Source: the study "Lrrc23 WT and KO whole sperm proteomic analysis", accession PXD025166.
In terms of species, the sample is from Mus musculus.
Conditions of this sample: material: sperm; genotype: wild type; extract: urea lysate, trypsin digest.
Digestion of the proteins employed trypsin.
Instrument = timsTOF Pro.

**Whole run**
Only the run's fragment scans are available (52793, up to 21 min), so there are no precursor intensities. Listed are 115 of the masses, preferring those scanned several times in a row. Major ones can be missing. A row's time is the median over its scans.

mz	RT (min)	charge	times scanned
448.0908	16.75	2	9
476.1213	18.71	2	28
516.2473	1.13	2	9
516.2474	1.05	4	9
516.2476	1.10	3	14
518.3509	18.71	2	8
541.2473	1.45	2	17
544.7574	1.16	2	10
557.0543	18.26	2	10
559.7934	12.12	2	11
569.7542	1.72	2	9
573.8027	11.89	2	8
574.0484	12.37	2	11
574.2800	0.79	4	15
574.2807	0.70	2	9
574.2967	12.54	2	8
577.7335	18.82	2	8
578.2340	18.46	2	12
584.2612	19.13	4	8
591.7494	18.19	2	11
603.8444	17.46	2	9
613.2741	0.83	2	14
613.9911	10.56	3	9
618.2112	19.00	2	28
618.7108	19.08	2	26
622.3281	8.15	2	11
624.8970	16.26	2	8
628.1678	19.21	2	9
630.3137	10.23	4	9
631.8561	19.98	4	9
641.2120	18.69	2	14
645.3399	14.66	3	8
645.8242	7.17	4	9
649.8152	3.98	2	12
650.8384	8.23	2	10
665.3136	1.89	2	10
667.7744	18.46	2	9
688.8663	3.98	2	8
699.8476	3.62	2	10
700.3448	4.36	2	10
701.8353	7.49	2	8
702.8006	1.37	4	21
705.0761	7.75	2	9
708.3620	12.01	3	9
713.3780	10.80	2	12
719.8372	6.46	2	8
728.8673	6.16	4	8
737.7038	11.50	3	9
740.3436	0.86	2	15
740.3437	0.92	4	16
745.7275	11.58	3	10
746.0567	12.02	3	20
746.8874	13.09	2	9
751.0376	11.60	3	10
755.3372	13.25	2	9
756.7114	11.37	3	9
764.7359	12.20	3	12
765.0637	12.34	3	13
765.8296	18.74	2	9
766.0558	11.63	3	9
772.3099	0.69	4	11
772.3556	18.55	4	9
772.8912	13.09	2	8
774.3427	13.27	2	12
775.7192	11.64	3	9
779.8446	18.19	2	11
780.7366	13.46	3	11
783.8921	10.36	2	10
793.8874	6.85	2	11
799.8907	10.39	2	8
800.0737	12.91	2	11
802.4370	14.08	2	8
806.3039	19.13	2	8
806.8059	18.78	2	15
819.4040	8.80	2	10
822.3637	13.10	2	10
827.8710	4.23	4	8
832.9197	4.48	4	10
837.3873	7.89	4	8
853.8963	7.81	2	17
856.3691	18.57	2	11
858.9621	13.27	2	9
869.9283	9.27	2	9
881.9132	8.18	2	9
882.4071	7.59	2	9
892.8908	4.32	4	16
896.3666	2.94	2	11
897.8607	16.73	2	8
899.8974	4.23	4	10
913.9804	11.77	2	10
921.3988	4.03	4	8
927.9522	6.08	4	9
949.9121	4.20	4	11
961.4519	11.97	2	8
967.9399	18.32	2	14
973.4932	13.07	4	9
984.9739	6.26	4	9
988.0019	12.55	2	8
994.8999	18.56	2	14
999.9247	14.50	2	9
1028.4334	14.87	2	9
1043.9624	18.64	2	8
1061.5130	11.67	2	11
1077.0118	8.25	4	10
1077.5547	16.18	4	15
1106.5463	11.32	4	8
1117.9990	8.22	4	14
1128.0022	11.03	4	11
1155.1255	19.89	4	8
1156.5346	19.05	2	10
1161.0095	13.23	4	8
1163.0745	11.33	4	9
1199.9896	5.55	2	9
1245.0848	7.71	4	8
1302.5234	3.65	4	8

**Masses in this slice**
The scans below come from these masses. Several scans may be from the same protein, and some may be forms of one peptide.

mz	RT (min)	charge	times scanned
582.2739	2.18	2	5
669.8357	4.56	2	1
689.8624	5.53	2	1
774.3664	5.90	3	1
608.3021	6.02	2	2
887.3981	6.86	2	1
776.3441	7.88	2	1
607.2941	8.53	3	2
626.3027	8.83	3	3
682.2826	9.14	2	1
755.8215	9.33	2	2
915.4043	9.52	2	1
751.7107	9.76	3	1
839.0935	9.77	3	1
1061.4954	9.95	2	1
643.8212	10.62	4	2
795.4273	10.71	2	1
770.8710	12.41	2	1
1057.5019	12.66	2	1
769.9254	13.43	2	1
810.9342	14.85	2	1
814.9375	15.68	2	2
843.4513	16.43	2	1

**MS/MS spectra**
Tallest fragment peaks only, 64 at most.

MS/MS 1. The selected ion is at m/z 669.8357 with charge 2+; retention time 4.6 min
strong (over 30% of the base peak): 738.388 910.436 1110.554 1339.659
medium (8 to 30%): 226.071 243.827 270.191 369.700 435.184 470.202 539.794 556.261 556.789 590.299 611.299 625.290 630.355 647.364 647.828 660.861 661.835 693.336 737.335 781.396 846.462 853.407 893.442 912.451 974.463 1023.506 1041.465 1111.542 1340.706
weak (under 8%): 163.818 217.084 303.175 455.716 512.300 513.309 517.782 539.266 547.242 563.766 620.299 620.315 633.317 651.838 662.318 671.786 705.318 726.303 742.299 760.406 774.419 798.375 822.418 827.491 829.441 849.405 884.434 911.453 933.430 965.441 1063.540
Assignments:
- 512.300: y4
- 738.388: y6
- 369.700: y6²⁺
- 853.407: y7
- 910.436: y8
- 455.716: y8²⁺
- 1023.506: y9
- 1110.554: y10
- 620.299: y11²⁺
- 539.266: b10²⁺
- 611.299: y11-H2O²⁺
Candidate sequences:
* VESIGDPEHISR | almost certain, 99%

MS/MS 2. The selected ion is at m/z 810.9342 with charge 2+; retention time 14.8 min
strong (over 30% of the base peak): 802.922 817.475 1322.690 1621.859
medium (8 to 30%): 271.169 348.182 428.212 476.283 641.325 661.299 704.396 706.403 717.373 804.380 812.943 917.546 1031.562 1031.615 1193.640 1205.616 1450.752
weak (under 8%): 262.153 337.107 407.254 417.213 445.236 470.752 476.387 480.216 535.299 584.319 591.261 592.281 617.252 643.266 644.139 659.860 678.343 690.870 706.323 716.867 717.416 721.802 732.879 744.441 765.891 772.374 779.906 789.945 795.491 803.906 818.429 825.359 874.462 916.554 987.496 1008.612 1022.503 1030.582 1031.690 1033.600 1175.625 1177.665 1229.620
Assignments:
- 262.153: y2
- 476.283: y4
- 704.396: y6
- 817.475: y7
- 916.554: y8
- 1030.582: y9
- 1193.640: y10
- 1322.690: y11
- 1450.752: y12
- 428.212: b3
- 804.380: b6
- 1175.625: y10-H2O
- 716.867: y12-H2O²⁺
- 717.373: y12-NH3²⁺
- 1229.620: b10-NH3
Candidate sequences:
* [+57.0215]-IQEYNVLLDTLSR | highly likely, 90%

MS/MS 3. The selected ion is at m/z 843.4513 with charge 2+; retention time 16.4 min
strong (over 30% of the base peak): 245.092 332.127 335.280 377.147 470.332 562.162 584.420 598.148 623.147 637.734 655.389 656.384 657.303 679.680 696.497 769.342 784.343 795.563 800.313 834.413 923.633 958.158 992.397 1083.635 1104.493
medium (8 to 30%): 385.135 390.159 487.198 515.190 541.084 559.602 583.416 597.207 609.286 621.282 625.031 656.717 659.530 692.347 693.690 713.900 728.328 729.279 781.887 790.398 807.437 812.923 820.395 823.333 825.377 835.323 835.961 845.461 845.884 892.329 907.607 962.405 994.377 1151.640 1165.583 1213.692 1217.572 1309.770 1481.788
Assignments:
- 470.332: y4
- 583.416: y5
- 696.497: y6
- 795.563: y7
- 923.633: y8
- 1309.770: y11
- 655.389: y11²⁺
- 1481.788: y13
- 377.147: b3
Candidate sequences:
* [+57.0215]-FGDPEC[+57.0215]QVILPLLK | more likely than not, 75%

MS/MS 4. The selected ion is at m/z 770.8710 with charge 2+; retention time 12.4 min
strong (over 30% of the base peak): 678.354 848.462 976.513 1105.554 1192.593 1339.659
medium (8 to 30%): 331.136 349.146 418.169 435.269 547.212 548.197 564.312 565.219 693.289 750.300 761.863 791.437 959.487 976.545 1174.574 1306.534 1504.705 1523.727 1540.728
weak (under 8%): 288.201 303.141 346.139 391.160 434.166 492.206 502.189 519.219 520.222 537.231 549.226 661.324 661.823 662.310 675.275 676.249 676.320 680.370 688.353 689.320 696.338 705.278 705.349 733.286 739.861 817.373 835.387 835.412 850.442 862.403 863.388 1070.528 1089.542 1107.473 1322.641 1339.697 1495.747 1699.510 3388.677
Assignments:
- 288.201: y2
- 435.269: y3
- 564.312: y4
- 678.354: y5
- 791.437: y6
- 848.462: y7
- 976.513: y8
- 1105.554: y9
- 1192.593: y10
- 1339.659: y11
- 349.146: b3
- 565.219: b5
- 693.289: b6
- 750.300: b7
- 863.388: b8
- 661.324: y5-NH3
- 959.487: y8-NH3
- 1174.574: y10-H2O
- 1322.641: y11-NH3
- 661.823: y11-NH3²⁺
- 705.349: y12-NH3²⁺
- 331.136: b3-H2O
- 418.169: b4-H2O
- 547.212: b5-H2O
- 675.275: b6-H2O
- 676.249: b6-NH3
- 733.286: b7-NH3
- 537.231: a5
- 835.387: a8
- 761.863: parent-H2O²⁺
- 1540.728: parent
- 391.160: NEF internal
- 492.206: FSEQ internal
Candidate sequences:
* [+57.0215]-GSFSEQGINEFLR | more likely than not, 70%

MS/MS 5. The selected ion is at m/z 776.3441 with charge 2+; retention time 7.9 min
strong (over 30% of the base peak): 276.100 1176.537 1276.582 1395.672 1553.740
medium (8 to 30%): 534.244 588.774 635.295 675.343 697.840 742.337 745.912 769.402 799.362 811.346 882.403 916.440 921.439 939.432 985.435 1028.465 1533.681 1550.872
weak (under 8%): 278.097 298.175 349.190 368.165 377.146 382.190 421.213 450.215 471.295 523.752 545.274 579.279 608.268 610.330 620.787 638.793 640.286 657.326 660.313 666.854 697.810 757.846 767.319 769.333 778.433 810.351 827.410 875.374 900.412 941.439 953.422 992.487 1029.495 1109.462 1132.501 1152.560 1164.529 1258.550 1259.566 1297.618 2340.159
Assignments:
- 276.100: y2
- 377.146: y3
- 810.351: y7
- 421.213: b3
- 579.279: b5
- 742.337: b6
- 799.362: b7
- 900.412: b8
- 1028.465: b9
- 1276.582: b11
- 638.793: b11²⁺
- 882.403: b8-H2O
- 1258.550: b11-H2O
- 1259.566: b11-NH3
Candidate sequences:
* KYESAYGTQFTPC[+57.0215] | almost certain, 99%

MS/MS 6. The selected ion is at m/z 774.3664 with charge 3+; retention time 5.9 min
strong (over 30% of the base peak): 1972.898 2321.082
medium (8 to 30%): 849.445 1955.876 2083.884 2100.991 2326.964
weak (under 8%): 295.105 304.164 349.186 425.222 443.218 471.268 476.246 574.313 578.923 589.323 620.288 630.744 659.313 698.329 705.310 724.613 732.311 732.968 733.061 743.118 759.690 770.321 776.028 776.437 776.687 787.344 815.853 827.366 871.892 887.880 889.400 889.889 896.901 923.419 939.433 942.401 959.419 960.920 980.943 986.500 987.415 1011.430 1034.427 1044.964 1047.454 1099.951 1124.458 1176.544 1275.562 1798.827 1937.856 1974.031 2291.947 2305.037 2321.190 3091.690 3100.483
Assignments:
- 476.246: y4
- 589.323: y5
- 849.445: y7
- 425.222: y7²⁺
- 986.500: y8
- 1275.562: y10
- 1972.898: y16
- 2100.991: y17
- 349.186: b2
- 923.419: b14²⁺
- 1955.876: y16-NH3
- 2321.082: parent
- 698.329: PVC[+57.0215]NQV internal
Candidate sequences:
* [+57.0215]-YKPVC[+57.0215]NQVEC[+57.0215]HPYLNQSK | less likely, 35%

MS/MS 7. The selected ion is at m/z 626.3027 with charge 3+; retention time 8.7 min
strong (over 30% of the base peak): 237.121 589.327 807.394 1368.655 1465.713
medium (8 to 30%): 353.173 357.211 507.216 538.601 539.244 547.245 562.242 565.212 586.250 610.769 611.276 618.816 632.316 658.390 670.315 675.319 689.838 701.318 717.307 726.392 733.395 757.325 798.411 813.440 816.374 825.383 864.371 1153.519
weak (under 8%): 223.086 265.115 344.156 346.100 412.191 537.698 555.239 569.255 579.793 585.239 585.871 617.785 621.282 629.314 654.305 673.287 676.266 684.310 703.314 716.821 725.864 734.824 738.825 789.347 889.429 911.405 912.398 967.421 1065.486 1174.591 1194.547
Assignments:
- 589.327: y6
- 726.392: y7
- 1174.591: y11
- 1368.655: y12
- 1465.713: y13
- 265.115: b2
- 412.191: b3
- 703.314: b5
- 716.821: b12²⁺
- 816.374: b14²⁺
- 357.211: y3-NH3
- 237.121: a2
- 344.156: GSAQ internal
Candidate sequences:
* TYFPH[+57.0215]FDVSHGSAQVK | about even, 50%
* [+57.0215]-TYFPHFDVSHGSAQVK | less likely, 35%
The site of the modification is ambiguous.

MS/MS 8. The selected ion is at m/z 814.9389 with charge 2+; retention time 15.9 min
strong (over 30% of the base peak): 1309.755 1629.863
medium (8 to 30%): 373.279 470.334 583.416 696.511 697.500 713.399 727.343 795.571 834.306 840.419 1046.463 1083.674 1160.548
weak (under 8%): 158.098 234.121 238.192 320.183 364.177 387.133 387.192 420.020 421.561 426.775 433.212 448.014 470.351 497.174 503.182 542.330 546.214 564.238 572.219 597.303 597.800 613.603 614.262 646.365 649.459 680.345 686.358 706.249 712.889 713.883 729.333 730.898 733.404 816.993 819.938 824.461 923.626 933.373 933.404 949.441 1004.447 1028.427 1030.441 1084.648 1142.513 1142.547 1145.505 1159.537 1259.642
Assignments:
- 373.279: y3
- 470.334: y4
- 583.416: y5
- 696.511: y6
- 795.571: y7
- 923.626: y8
- 1083.674: y9
- 542.330: y9²⁺
- 1309.755: y11
- 712.889: y12²⁺
- 546.214: b5
- 706.249: b6
- 834.306: b7
- 933.373: b8
- 1046.463: b9
- 1159.537: b10
- 646.365: y11-H2O²⁺
- 1142.513: b10-NH3
- 387.133: PEC[+57.0215] internal
- 614.262: PEC[+57.0215]QV internal
- 727.343: PEC[+57.0215]QVI internal
Candidate sequences:
* FGDPEC[+57.0215]QVILPLLK | almost certain, 99%

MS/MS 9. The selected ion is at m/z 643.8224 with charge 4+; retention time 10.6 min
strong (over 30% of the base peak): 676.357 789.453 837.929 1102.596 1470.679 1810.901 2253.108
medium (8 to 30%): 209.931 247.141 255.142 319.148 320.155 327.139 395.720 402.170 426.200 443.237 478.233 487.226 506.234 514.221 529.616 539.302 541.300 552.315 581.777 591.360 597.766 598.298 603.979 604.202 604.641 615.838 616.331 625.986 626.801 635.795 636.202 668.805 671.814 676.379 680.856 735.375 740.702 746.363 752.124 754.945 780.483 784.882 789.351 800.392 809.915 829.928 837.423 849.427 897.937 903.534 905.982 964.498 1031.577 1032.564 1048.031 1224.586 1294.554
Assignments:
- 539.302: y4
- 676.357: y5
- 789.453: y6
- 1031.577: y8
- 1102.596: y9
- 615.838: y11²⁺
- 603.979: y16³⁺
- 1048.031: y18²⁺
- 2253.108: y20
- 320.155: b2
- 478.233: b4
- 671.814: b11²⁺
- 1470.679: b13
- 735.375: y13-H2O²⁺
- 598.298: b10-H2O²⁺
Candidate sequences:
* [+57.0215]-YVGTWVHGQQEGAAELIHLNHR | less likely, 30%

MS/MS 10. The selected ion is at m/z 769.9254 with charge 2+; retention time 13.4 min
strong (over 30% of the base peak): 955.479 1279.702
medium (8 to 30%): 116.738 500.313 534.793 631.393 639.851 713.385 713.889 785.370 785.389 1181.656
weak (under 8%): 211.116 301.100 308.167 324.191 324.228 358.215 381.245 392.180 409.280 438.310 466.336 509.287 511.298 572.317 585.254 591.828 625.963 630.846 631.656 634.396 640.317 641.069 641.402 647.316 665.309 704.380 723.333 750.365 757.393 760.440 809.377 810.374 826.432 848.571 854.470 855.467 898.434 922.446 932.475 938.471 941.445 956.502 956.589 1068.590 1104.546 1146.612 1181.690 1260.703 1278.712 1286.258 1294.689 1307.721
Assignments:
- 785.370: y7
- 955.479: y9
- 1068.590: y10
- 534.793: y10²⁺
- 1181.656: y11
- 1278.712: y12
- 639.851: y12²⁺
- 713.385: y13²⁺
- 358.215: b3
- 641.402: b6
- 938.471: y9-NH3
- 1260.703: y12-H2O
- 630.846: y12-H2O²⁺
- 704.380: y13-H2O²⁺
- 324.228: PLL internal
- 631.393: PLLGLH internal
- 713.889: y13²⁺ isotope
Candidate sequences:
* IFPLLGLHEDGLSK | almost certain, 99%

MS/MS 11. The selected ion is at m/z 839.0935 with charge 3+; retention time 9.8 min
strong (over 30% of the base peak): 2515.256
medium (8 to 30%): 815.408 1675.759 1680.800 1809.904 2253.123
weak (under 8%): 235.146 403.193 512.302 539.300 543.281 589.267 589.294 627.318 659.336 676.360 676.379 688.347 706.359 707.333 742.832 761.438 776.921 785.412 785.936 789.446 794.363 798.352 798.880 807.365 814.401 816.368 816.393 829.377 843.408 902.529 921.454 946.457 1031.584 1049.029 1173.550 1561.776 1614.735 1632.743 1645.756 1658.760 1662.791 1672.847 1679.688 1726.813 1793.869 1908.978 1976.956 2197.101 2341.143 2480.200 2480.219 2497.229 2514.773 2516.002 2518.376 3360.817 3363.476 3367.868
Assignments:
- 539.300: y4
- 676.360: y5
- 789.446: y6
- 902.529: y7
- 1672.847: y15
- 1809.904: y16
- 1908.978: y17
- 2253.123: y20
- 706.359: b6
- 843.408: b7
- 707.333: b13²⁺
- 807.365: b15²⁺
- 1726.813: b16
- 1976.956: b18
- 2341.143: b21
- 659.336: y5-NH3
- 403.193: b4-H2O
- 688.347: b6-H2O
- 235.146: a2
- 2515.256: parent
Candidate sequences:
* YVGTWVHGQQEGAAELIHLNHR | almost certain, 99%

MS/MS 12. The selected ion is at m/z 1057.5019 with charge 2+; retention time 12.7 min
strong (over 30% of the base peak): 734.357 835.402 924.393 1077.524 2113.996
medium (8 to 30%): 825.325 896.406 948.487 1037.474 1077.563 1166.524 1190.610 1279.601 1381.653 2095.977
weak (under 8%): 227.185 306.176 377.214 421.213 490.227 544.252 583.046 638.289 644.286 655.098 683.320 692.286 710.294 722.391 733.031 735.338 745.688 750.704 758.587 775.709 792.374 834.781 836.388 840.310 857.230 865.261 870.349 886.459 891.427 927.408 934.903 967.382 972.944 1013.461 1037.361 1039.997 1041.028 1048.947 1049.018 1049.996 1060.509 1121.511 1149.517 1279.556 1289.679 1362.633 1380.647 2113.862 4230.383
Assignments:
- 734.357: y6
- 835.402: y7
- 948.487: y8
- 1077.524: y9
- 1190.610: y10
- 1289.679: y11
- 421.213: b4
- 710.294: b7
- 825.325: b8
- 924.393: b9
- 1037.474: b10
- 1166.524: b11
- 1279.601: b12
- 1380.647: b13
- 1060.509: y9-NH3
- 490.227: b5-H2O
- 692.286: b7-H2O
- 1362.633: b13-H2O
- 306.176: a3
- 2113.996: parent
Candidate sequences:
* GLYSSSDDVIELTPSNFNR | highly likely, 90%

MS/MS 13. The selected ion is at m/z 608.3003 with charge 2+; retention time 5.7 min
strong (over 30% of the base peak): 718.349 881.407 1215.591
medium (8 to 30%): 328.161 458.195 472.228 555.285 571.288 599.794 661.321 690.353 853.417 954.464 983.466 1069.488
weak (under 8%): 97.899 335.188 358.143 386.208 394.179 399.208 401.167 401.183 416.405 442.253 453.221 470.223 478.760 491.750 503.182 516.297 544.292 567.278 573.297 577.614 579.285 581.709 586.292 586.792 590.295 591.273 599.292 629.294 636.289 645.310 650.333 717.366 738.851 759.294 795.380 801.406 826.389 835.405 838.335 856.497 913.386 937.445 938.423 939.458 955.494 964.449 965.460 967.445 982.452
Assignments:
- 335.188: y3
- 645.310: y5
- 458.195: b3
- 571.288: b4
- 718.349: b5
- 881.407: b6
- 982.452: b7
- 1069.488: b8
- 964.449: b7-H2O
- 690.353: a5
- 853.417: a6
- 954.464: a7
- 599.292: parent-H2O²⁺
- 599.794: parent-NH3²⁺
- 1215.591: parent
- 965.460: b7-H2O isotope
Candidate sequences:
* [+57.0215]-REDIFYTSK | less likely, 35%
* RE[+57.0215]DIFYTSK | less likely, 20%
* RED[+57.0215]IFYTSK | less likely, 15%
The site of the modification is ambiguous.

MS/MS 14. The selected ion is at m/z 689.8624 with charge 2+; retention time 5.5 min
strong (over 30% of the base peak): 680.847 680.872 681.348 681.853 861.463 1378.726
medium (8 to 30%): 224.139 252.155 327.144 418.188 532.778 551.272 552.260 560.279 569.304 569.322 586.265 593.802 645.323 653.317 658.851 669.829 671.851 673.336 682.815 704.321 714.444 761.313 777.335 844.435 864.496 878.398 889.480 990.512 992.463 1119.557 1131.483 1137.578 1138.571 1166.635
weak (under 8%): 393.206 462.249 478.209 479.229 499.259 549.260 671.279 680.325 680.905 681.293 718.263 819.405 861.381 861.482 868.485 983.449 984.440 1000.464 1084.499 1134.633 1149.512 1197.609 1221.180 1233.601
Assignments:
- 861.463: y7
- 990.512: y8
- 1137.578: y9
- 569.304: y9²⁺
- 560.279: b9²⁺
- 844.435: y7-NH3
- 1119.557: y9-H2O
- 224.139: b2-H2O
- 1000.464: b8-H2O
- 551.272: b9-H2O²⁺
- 680.847: parent-H2O²⁺
- 681.348: parent-NH3²⁺
- 1378.726: parent
Candidate sequences:
* QIFEENKETLK | highly likely, 90%

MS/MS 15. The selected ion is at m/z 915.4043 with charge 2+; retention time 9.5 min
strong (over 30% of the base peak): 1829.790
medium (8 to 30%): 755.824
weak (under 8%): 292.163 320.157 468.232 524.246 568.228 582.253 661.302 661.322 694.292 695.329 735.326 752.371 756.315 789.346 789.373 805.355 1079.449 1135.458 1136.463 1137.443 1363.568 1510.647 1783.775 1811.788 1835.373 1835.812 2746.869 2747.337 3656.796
Assignments:
- 524.246: y4
- 661.302: y5
- 789.373: y6
- 1135.458: y9
- 568.228: y9²⁺
- 1510.647: y12
- 755.824: y12²⁺
- 805.355: y13²⁺
- 320.157: b2
- 582.253: b4
- 695.329: b5
- 752.371: b6
- 1363.568: b11
- 292.163: a2
- 1829.790: parent
- 1136.463: y9 isotope
Candidate sequences:
* [+57.0215]-YVFDIGC[+57.0215]EQHGEYR | highly likely, 85%

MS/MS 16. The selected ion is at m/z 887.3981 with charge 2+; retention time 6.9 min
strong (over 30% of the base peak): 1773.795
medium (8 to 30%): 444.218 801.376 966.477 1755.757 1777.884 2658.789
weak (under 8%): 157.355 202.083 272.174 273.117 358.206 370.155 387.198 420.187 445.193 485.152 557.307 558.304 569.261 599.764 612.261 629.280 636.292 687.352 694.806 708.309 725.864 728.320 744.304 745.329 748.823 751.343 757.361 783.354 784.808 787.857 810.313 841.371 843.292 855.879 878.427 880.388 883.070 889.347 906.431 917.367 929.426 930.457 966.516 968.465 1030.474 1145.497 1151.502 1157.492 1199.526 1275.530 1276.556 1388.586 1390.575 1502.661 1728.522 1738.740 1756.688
Assignments:
- 272.174: y2
- 387.198: y3
- 444.218: y4
- 557.307: y5
- 801.376: y7
- 929.426: y8
- 1030.474: y9
- 1145.497: y10
- 1388.586: y12
- 694.806: y12²⁺
- 751.343: y13²⁺
- 202.083: b2
- 273.117: b3
- 629.280: b6
- 744.304: b7
- 783.354: y7-H2O
- 612.261: b6-NH3
Candidate sequences:
* SNALNEDTQDELGDPR | almost certain, 99%

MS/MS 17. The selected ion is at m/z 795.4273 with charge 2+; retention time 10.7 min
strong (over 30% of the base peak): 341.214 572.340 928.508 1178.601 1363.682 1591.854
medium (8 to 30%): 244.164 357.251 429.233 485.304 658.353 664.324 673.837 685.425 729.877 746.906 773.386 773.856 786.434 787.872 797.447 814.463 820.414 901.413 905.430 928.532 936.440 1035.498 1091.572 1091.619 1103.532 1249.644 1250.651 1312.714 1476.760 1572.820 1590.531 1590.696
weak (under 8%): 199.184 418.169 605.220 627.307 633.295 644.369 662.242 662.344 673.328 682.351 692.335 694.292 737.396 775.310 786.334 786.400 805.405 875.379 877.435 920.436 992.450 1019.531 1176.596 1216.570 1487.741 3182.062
Assignments:
- 244.164: y2
- 357.251: y3
- 485.304: y4
- 572.340: y5
- 685.425: y6
- 814.463: y7
- 928.508: y8
- 1091.572: y9
- 1178.601: y10
- 1249.644: y11
- 1363.682: y12
- 682.351: y12²⁺
- 1476.760: y13
- 341.214: b3
- 662.344: b6
- 905.430: b8
- 797.447: y7-NH3
- 673.328: y12-H2O²⁺
- 673.837: y12-NH3²⁺
- 729.877: y13-H2O²⁺
- 1216.570: b11-NH3
- 199.184: a2
- 877.435: a8
- 786.434: parent-H2O²⁺
- 1250.651: y11 isotope
Candidate sequences:
* ILNASYNEISQIPK | almost certain, 99%

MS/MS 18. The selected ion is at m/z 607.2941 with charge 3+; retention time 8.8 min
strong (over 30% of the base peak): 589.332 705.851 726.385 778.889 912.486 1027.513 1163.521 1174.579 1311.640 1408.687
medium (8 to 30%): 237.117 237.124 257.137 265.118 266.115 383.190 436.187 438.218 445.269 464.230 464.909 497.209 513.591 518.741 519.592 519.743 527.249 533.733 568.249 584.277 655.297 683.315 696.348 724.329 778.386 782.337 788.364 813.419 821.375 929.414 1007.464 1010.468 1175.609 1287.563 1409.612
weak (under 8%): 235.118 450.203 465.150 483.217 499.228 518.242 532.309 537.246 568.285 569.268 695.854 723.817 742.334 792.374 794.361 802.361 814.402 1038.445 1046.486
Assignments:
- 445.269: y4
- 532.309: y5
- 589.332: y6
- 726.385: y7
- 813.419: y8
- 912.486: y9
- 1027.513: y10
- 1174.579: y11
- 1311.640: y12
- 1408.687: y13
- 778.386: y14²⁺
- 265.118: b2
- 1007.464: b8
- 723.817: b13²⁺
- 695.854: y13-H2O²⁺
- 696.348: y13-NH3²⁺
- 237.124: a2
- 235.118: PH internal
- 497.209: PHFD internal
- 499.228: HFDV internal
- 683.315: PHFDVS internal
Candidate sequences:
* TYFPHFDVSHGSAQVK | almost certain, 99%

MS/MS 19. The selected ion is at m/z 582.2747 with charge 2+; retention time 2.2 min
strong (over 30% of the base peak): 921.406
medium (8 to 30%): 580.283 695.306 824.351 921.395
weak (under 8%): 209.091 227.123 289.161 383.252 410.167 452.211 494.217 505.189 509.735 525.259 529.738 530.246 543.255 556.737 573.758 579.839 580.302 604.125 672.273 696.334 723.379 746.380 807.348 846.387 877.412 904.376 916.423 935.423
Assignments:
- 289.161: y3
- 580.283: y5
- 695.306: y6
- 824.351: y7
- 921.406: y8
- 525.259: y9²⁺
- 904.376: y8-NH3
- 452.211: b4-NH3
- 573.758: parent-NH3²⁺
- 505.189: PEDY internal
Candidate sequences:
* NKPEDYQGGR | almost certain, 99%

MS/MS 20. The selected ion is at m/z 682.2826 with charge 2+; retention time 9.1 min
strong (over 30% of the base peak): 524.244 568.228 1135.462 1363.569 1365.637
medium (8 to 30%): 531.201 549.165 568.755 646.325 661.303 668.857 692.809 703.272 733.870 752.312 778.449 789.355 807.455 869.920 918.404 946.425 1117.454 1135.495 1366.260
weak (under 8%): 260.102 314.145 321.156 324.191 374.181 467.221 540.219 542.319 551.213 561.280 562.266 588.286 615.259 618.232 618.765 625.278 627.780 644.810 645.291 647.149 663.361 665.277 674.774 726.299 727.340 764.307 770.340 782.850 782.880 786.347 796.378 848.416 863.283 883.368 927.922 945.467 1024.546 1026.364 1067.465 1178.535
Against scan 15, the neutral mass is about 466.24 Da lighter. Shared peaks include that scan's y4, y5, y6, y9 and y9²⁺.
Assignments:
- 467.221: y3
- 524.244: y4
- 661.303: y5
- 789.355: y6
- 918.404: y7
- 1135.462: y9
- 568.228: y9²⁺
- 703.272: b6
- 321.156: y2-NH3
- 531.201: y8-NH3²⁺
- 1117.454: y9-H2O
- 1363.569: parent
Candidate sequences:
* DIGC[+57.0215]EQHGEYR | almost certain, 99%

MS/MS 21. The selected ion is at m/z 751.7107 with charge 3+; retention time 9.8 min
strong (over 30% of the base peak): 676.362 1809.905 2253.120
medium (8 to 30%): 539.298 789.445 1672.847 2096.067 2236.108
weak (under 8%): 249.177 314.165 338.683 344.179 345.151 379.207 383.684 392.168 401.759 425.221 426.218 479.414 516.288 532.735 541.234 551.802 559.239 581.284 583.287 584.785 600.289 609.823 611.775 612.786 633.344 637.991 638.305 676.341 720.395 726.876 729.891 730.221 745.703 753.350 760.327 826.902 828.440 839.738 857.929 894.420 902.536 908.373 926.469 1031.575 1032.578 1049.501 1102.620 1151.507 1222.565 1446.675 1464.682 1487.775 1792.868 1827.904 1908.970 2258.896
Relative to scan 11, this peptide measures about 262.15 Da lighter. Recurring here: scan 11's y4, y5, y6, y7, y15, y16 and y17. Moved by the same mass: that scan's b16 to 1464.682 (b14 here).
Assignments:
- 426.218: y3
- 539.298: y4
- 676.362: y5
- 338.683: y5²⁺
- 789.445: y6
- 902.536: y7
- 1031.575: y8
- 516.288: y8²⁺
- 1102.620: y9
- 551.802: y9²⁺
- 1487.775: y13
- 1672.847: y15
- 1809.905: y16
- 1908.970: y17
- 345.151: b3
- 581.284: b5
- 638.305: b6
- 383.684: b7²⁺
- 894.420: b8
- 1151.507: b11
- 1222.565: b12
- 611.775: b12²⁺
- 1464.682: b14
- 857.929: b16²⁺
- 1827.904: b17
- 1792.868: y16-NH3
- 1446.675: b14-H2O
- 745.703: parent-H2O³⁺
- 2253.120: parent
- 1032.578: y8 isotope
Candidate sequences:
* GTWVHGQQEGAAELIHLNHR | almost certain, 99%

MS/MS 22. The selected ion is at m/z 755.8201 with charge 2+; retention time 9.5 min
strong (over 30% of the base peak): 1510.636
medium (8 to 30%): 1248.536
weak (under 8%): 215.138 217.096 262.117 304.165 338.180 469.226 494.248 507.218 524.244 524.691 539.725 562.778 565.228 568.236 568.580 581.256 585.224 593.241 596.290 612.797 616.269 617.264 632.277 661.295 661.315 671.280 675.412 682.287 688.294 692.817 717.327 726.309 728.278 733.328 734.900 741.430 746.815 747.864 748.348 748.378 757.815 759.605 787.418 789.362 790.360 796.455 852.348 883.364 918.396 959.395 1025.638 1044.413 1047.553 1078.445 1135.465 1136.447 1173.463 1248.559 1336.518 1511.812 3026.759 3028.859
Compared with scan 20, this peptide measures about 147.08 Da heavier. Shared peaks include that scan's y4, y5, y6, y7, y9 and y9²⁺.
Assignments:
- 338.180: y2
- 524.244: y4
- 661.315: y5
- 789.362: y6
- 918.396: y7
- 1078.445: y8
- 539.725: y8²⁺
- 1135.465: y9
- 568.236: y9²⁺
- 1248.536: y10
- 682.287: y11²⁺
- 593.241: b5
- 1044.413: b9
- 1173.463: b10
- 1336.518: b11
- 507.218: y4-NH3
- 616.269: y10-NH3²⁺
- 746.815: parent-H2O²⁺
- 1510.636: parent
- 790.360: y6 isotope
Candidate sequences:
* FDIGC[+57.0215]EQHGEYR | almost certain, 99%

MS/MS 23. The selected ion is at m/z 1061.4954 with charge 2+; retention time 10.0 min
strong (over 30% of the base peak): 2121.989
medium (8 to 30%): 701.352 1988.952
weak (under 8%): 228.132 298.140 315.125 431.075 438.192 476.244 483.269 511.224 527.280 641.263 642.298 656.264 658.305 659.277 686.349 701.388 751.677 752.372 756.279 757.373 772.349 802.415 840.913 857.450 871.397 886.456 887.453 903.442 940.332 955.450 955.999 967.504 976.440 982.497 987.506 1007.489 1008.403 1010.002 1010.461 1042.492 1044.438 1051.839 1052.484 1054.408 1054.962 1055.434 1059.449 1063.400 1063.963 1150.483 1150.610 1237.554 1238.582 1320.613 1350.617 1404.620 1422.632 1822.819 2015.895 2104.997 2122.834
Assignments:
- 476.244: y4
- 701.352: y6
- 802.415: y7
- 903.442: y8
- 1237.554: y11
- 1350.617: y12
- 976.440: y18²⁺
- 228.132: b3
- 527.280: b6
- 772.349: b8
- 1320.613: b13
- 955.450: b10-NH3
- 1042.492: b11-NH3
- 1404.620: b14-NH3
- 1052.484: parent-H2O²⁺
- 2121.989: parent
Candidate sequences:
* VAGADINMLSSC[+57.0215]TTPQEATR | highly likely, 90%

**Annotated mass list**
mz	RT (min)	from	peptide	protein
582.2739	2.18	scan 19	NKPEDYQGGR	Pdia6
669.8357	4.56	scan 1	VESIGDPEHISR	Lrpap1
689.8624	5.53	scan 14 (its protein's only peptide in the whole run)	QIFEENKETLK	Tmem208 (rests on one peptide)
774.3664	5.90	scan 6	[+57.0215]-YKPVC[+57.0215]NQVEC[+57.0215]HPYLNQSK (only a guess)	Akr1cl, if the peptide is right
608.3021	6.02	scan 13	[+57.0215]-REDIFYTSK (only a guess)	Akr1cl (or a close relative), if the peptide is right
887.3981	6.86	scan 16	SNALNEDTQDELGDPR	Lrpap1
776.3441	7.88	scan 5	KYESAYGTQFTPC[+57.0215]	Hadha
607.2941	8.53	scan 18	TYFPHFDVSHGSAQVK	Hba (or a close relative)
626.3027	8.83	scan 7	TYFPH[+57.0215]FDVSHGSAQVK (site uncertain)	Hba (or a close relative)
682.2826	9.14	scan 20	DIGC[+57.0215]EQHGEYR	Rsph1
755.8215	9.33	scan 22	FDIGC[+57.0215]EQHGEYR	Rsph1
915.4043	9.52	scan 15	[+57.0215]-YVFDIGC[+57.0215]EQHGEYR	Rsph1
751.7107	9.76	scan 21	GTWVHGQQEGAAELIHLNHR	Rsph1
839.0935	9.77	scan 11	YVGTWVHGQQEGAAELIHLNHR	Rsph1
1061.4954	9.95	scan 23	VAGADINMLSSC[+57.0215]TTPQEATR	Hadha
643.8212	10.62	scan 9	[+57.0215]-YVGTWVHGQQEGAAELIHLNHR (only a guess)	Rsph1, if the peptide is right
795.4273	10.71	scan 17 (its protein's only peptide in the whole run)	ILNASYNEISQIPK	Lrrd1 (rests on one peptide)
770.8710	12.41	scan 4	[+57.0215]-GSFSEQGINEFLR (uncertain)	Pdia6, if the peptide is right
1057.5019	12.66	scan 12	GLYSSSDDVIELTPSNFNR	Pdia6
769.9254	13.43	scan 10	IFPLLGLHEDGLSK	Cog4
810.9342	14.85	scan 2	[+57.0215]-IQEYNVLLDTLSR	Lrpap1
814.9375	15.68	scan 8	FGDPEC[+57.0215]QVILPLLK	Gart
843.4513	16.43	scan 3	[+57.0215]-FGDPEC[+57.0215]QVILPLLK (uncertain)	Gart, if the peptide is right

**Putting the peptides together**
- Scans 1, 2 and 16: 3 peptides of Alpha-2-macroglobulin receptor-associated protein (Lrpap1, P55302). These scans cover residues 138-153, 186-198 and 311-322 of its 360 residues.
- Scans 5 and 23: 2 peptides of Trifunctional enzyme subunit alpha, mitochondrial (Hadha, Q8BMS1). These scans cover residues 99-118 and 735-747 of its 763 residues.
- Scans 11, 15, 20, 21 and 22: 5 peptides of Radial spoke head 1 homolog (Rsph1, Q8VIG3). These scans cover residues 137-158 and 174-187 of its 301 residues. Scan 9 may belong here too.
- Scans 12 and 19: 2 peptides of Protein disulfide-isomerase A6 (Pdia6, Q922R8). These scans cover residues 19-37 and 109-118 of its 440 residues. Scan 4 may belong here too.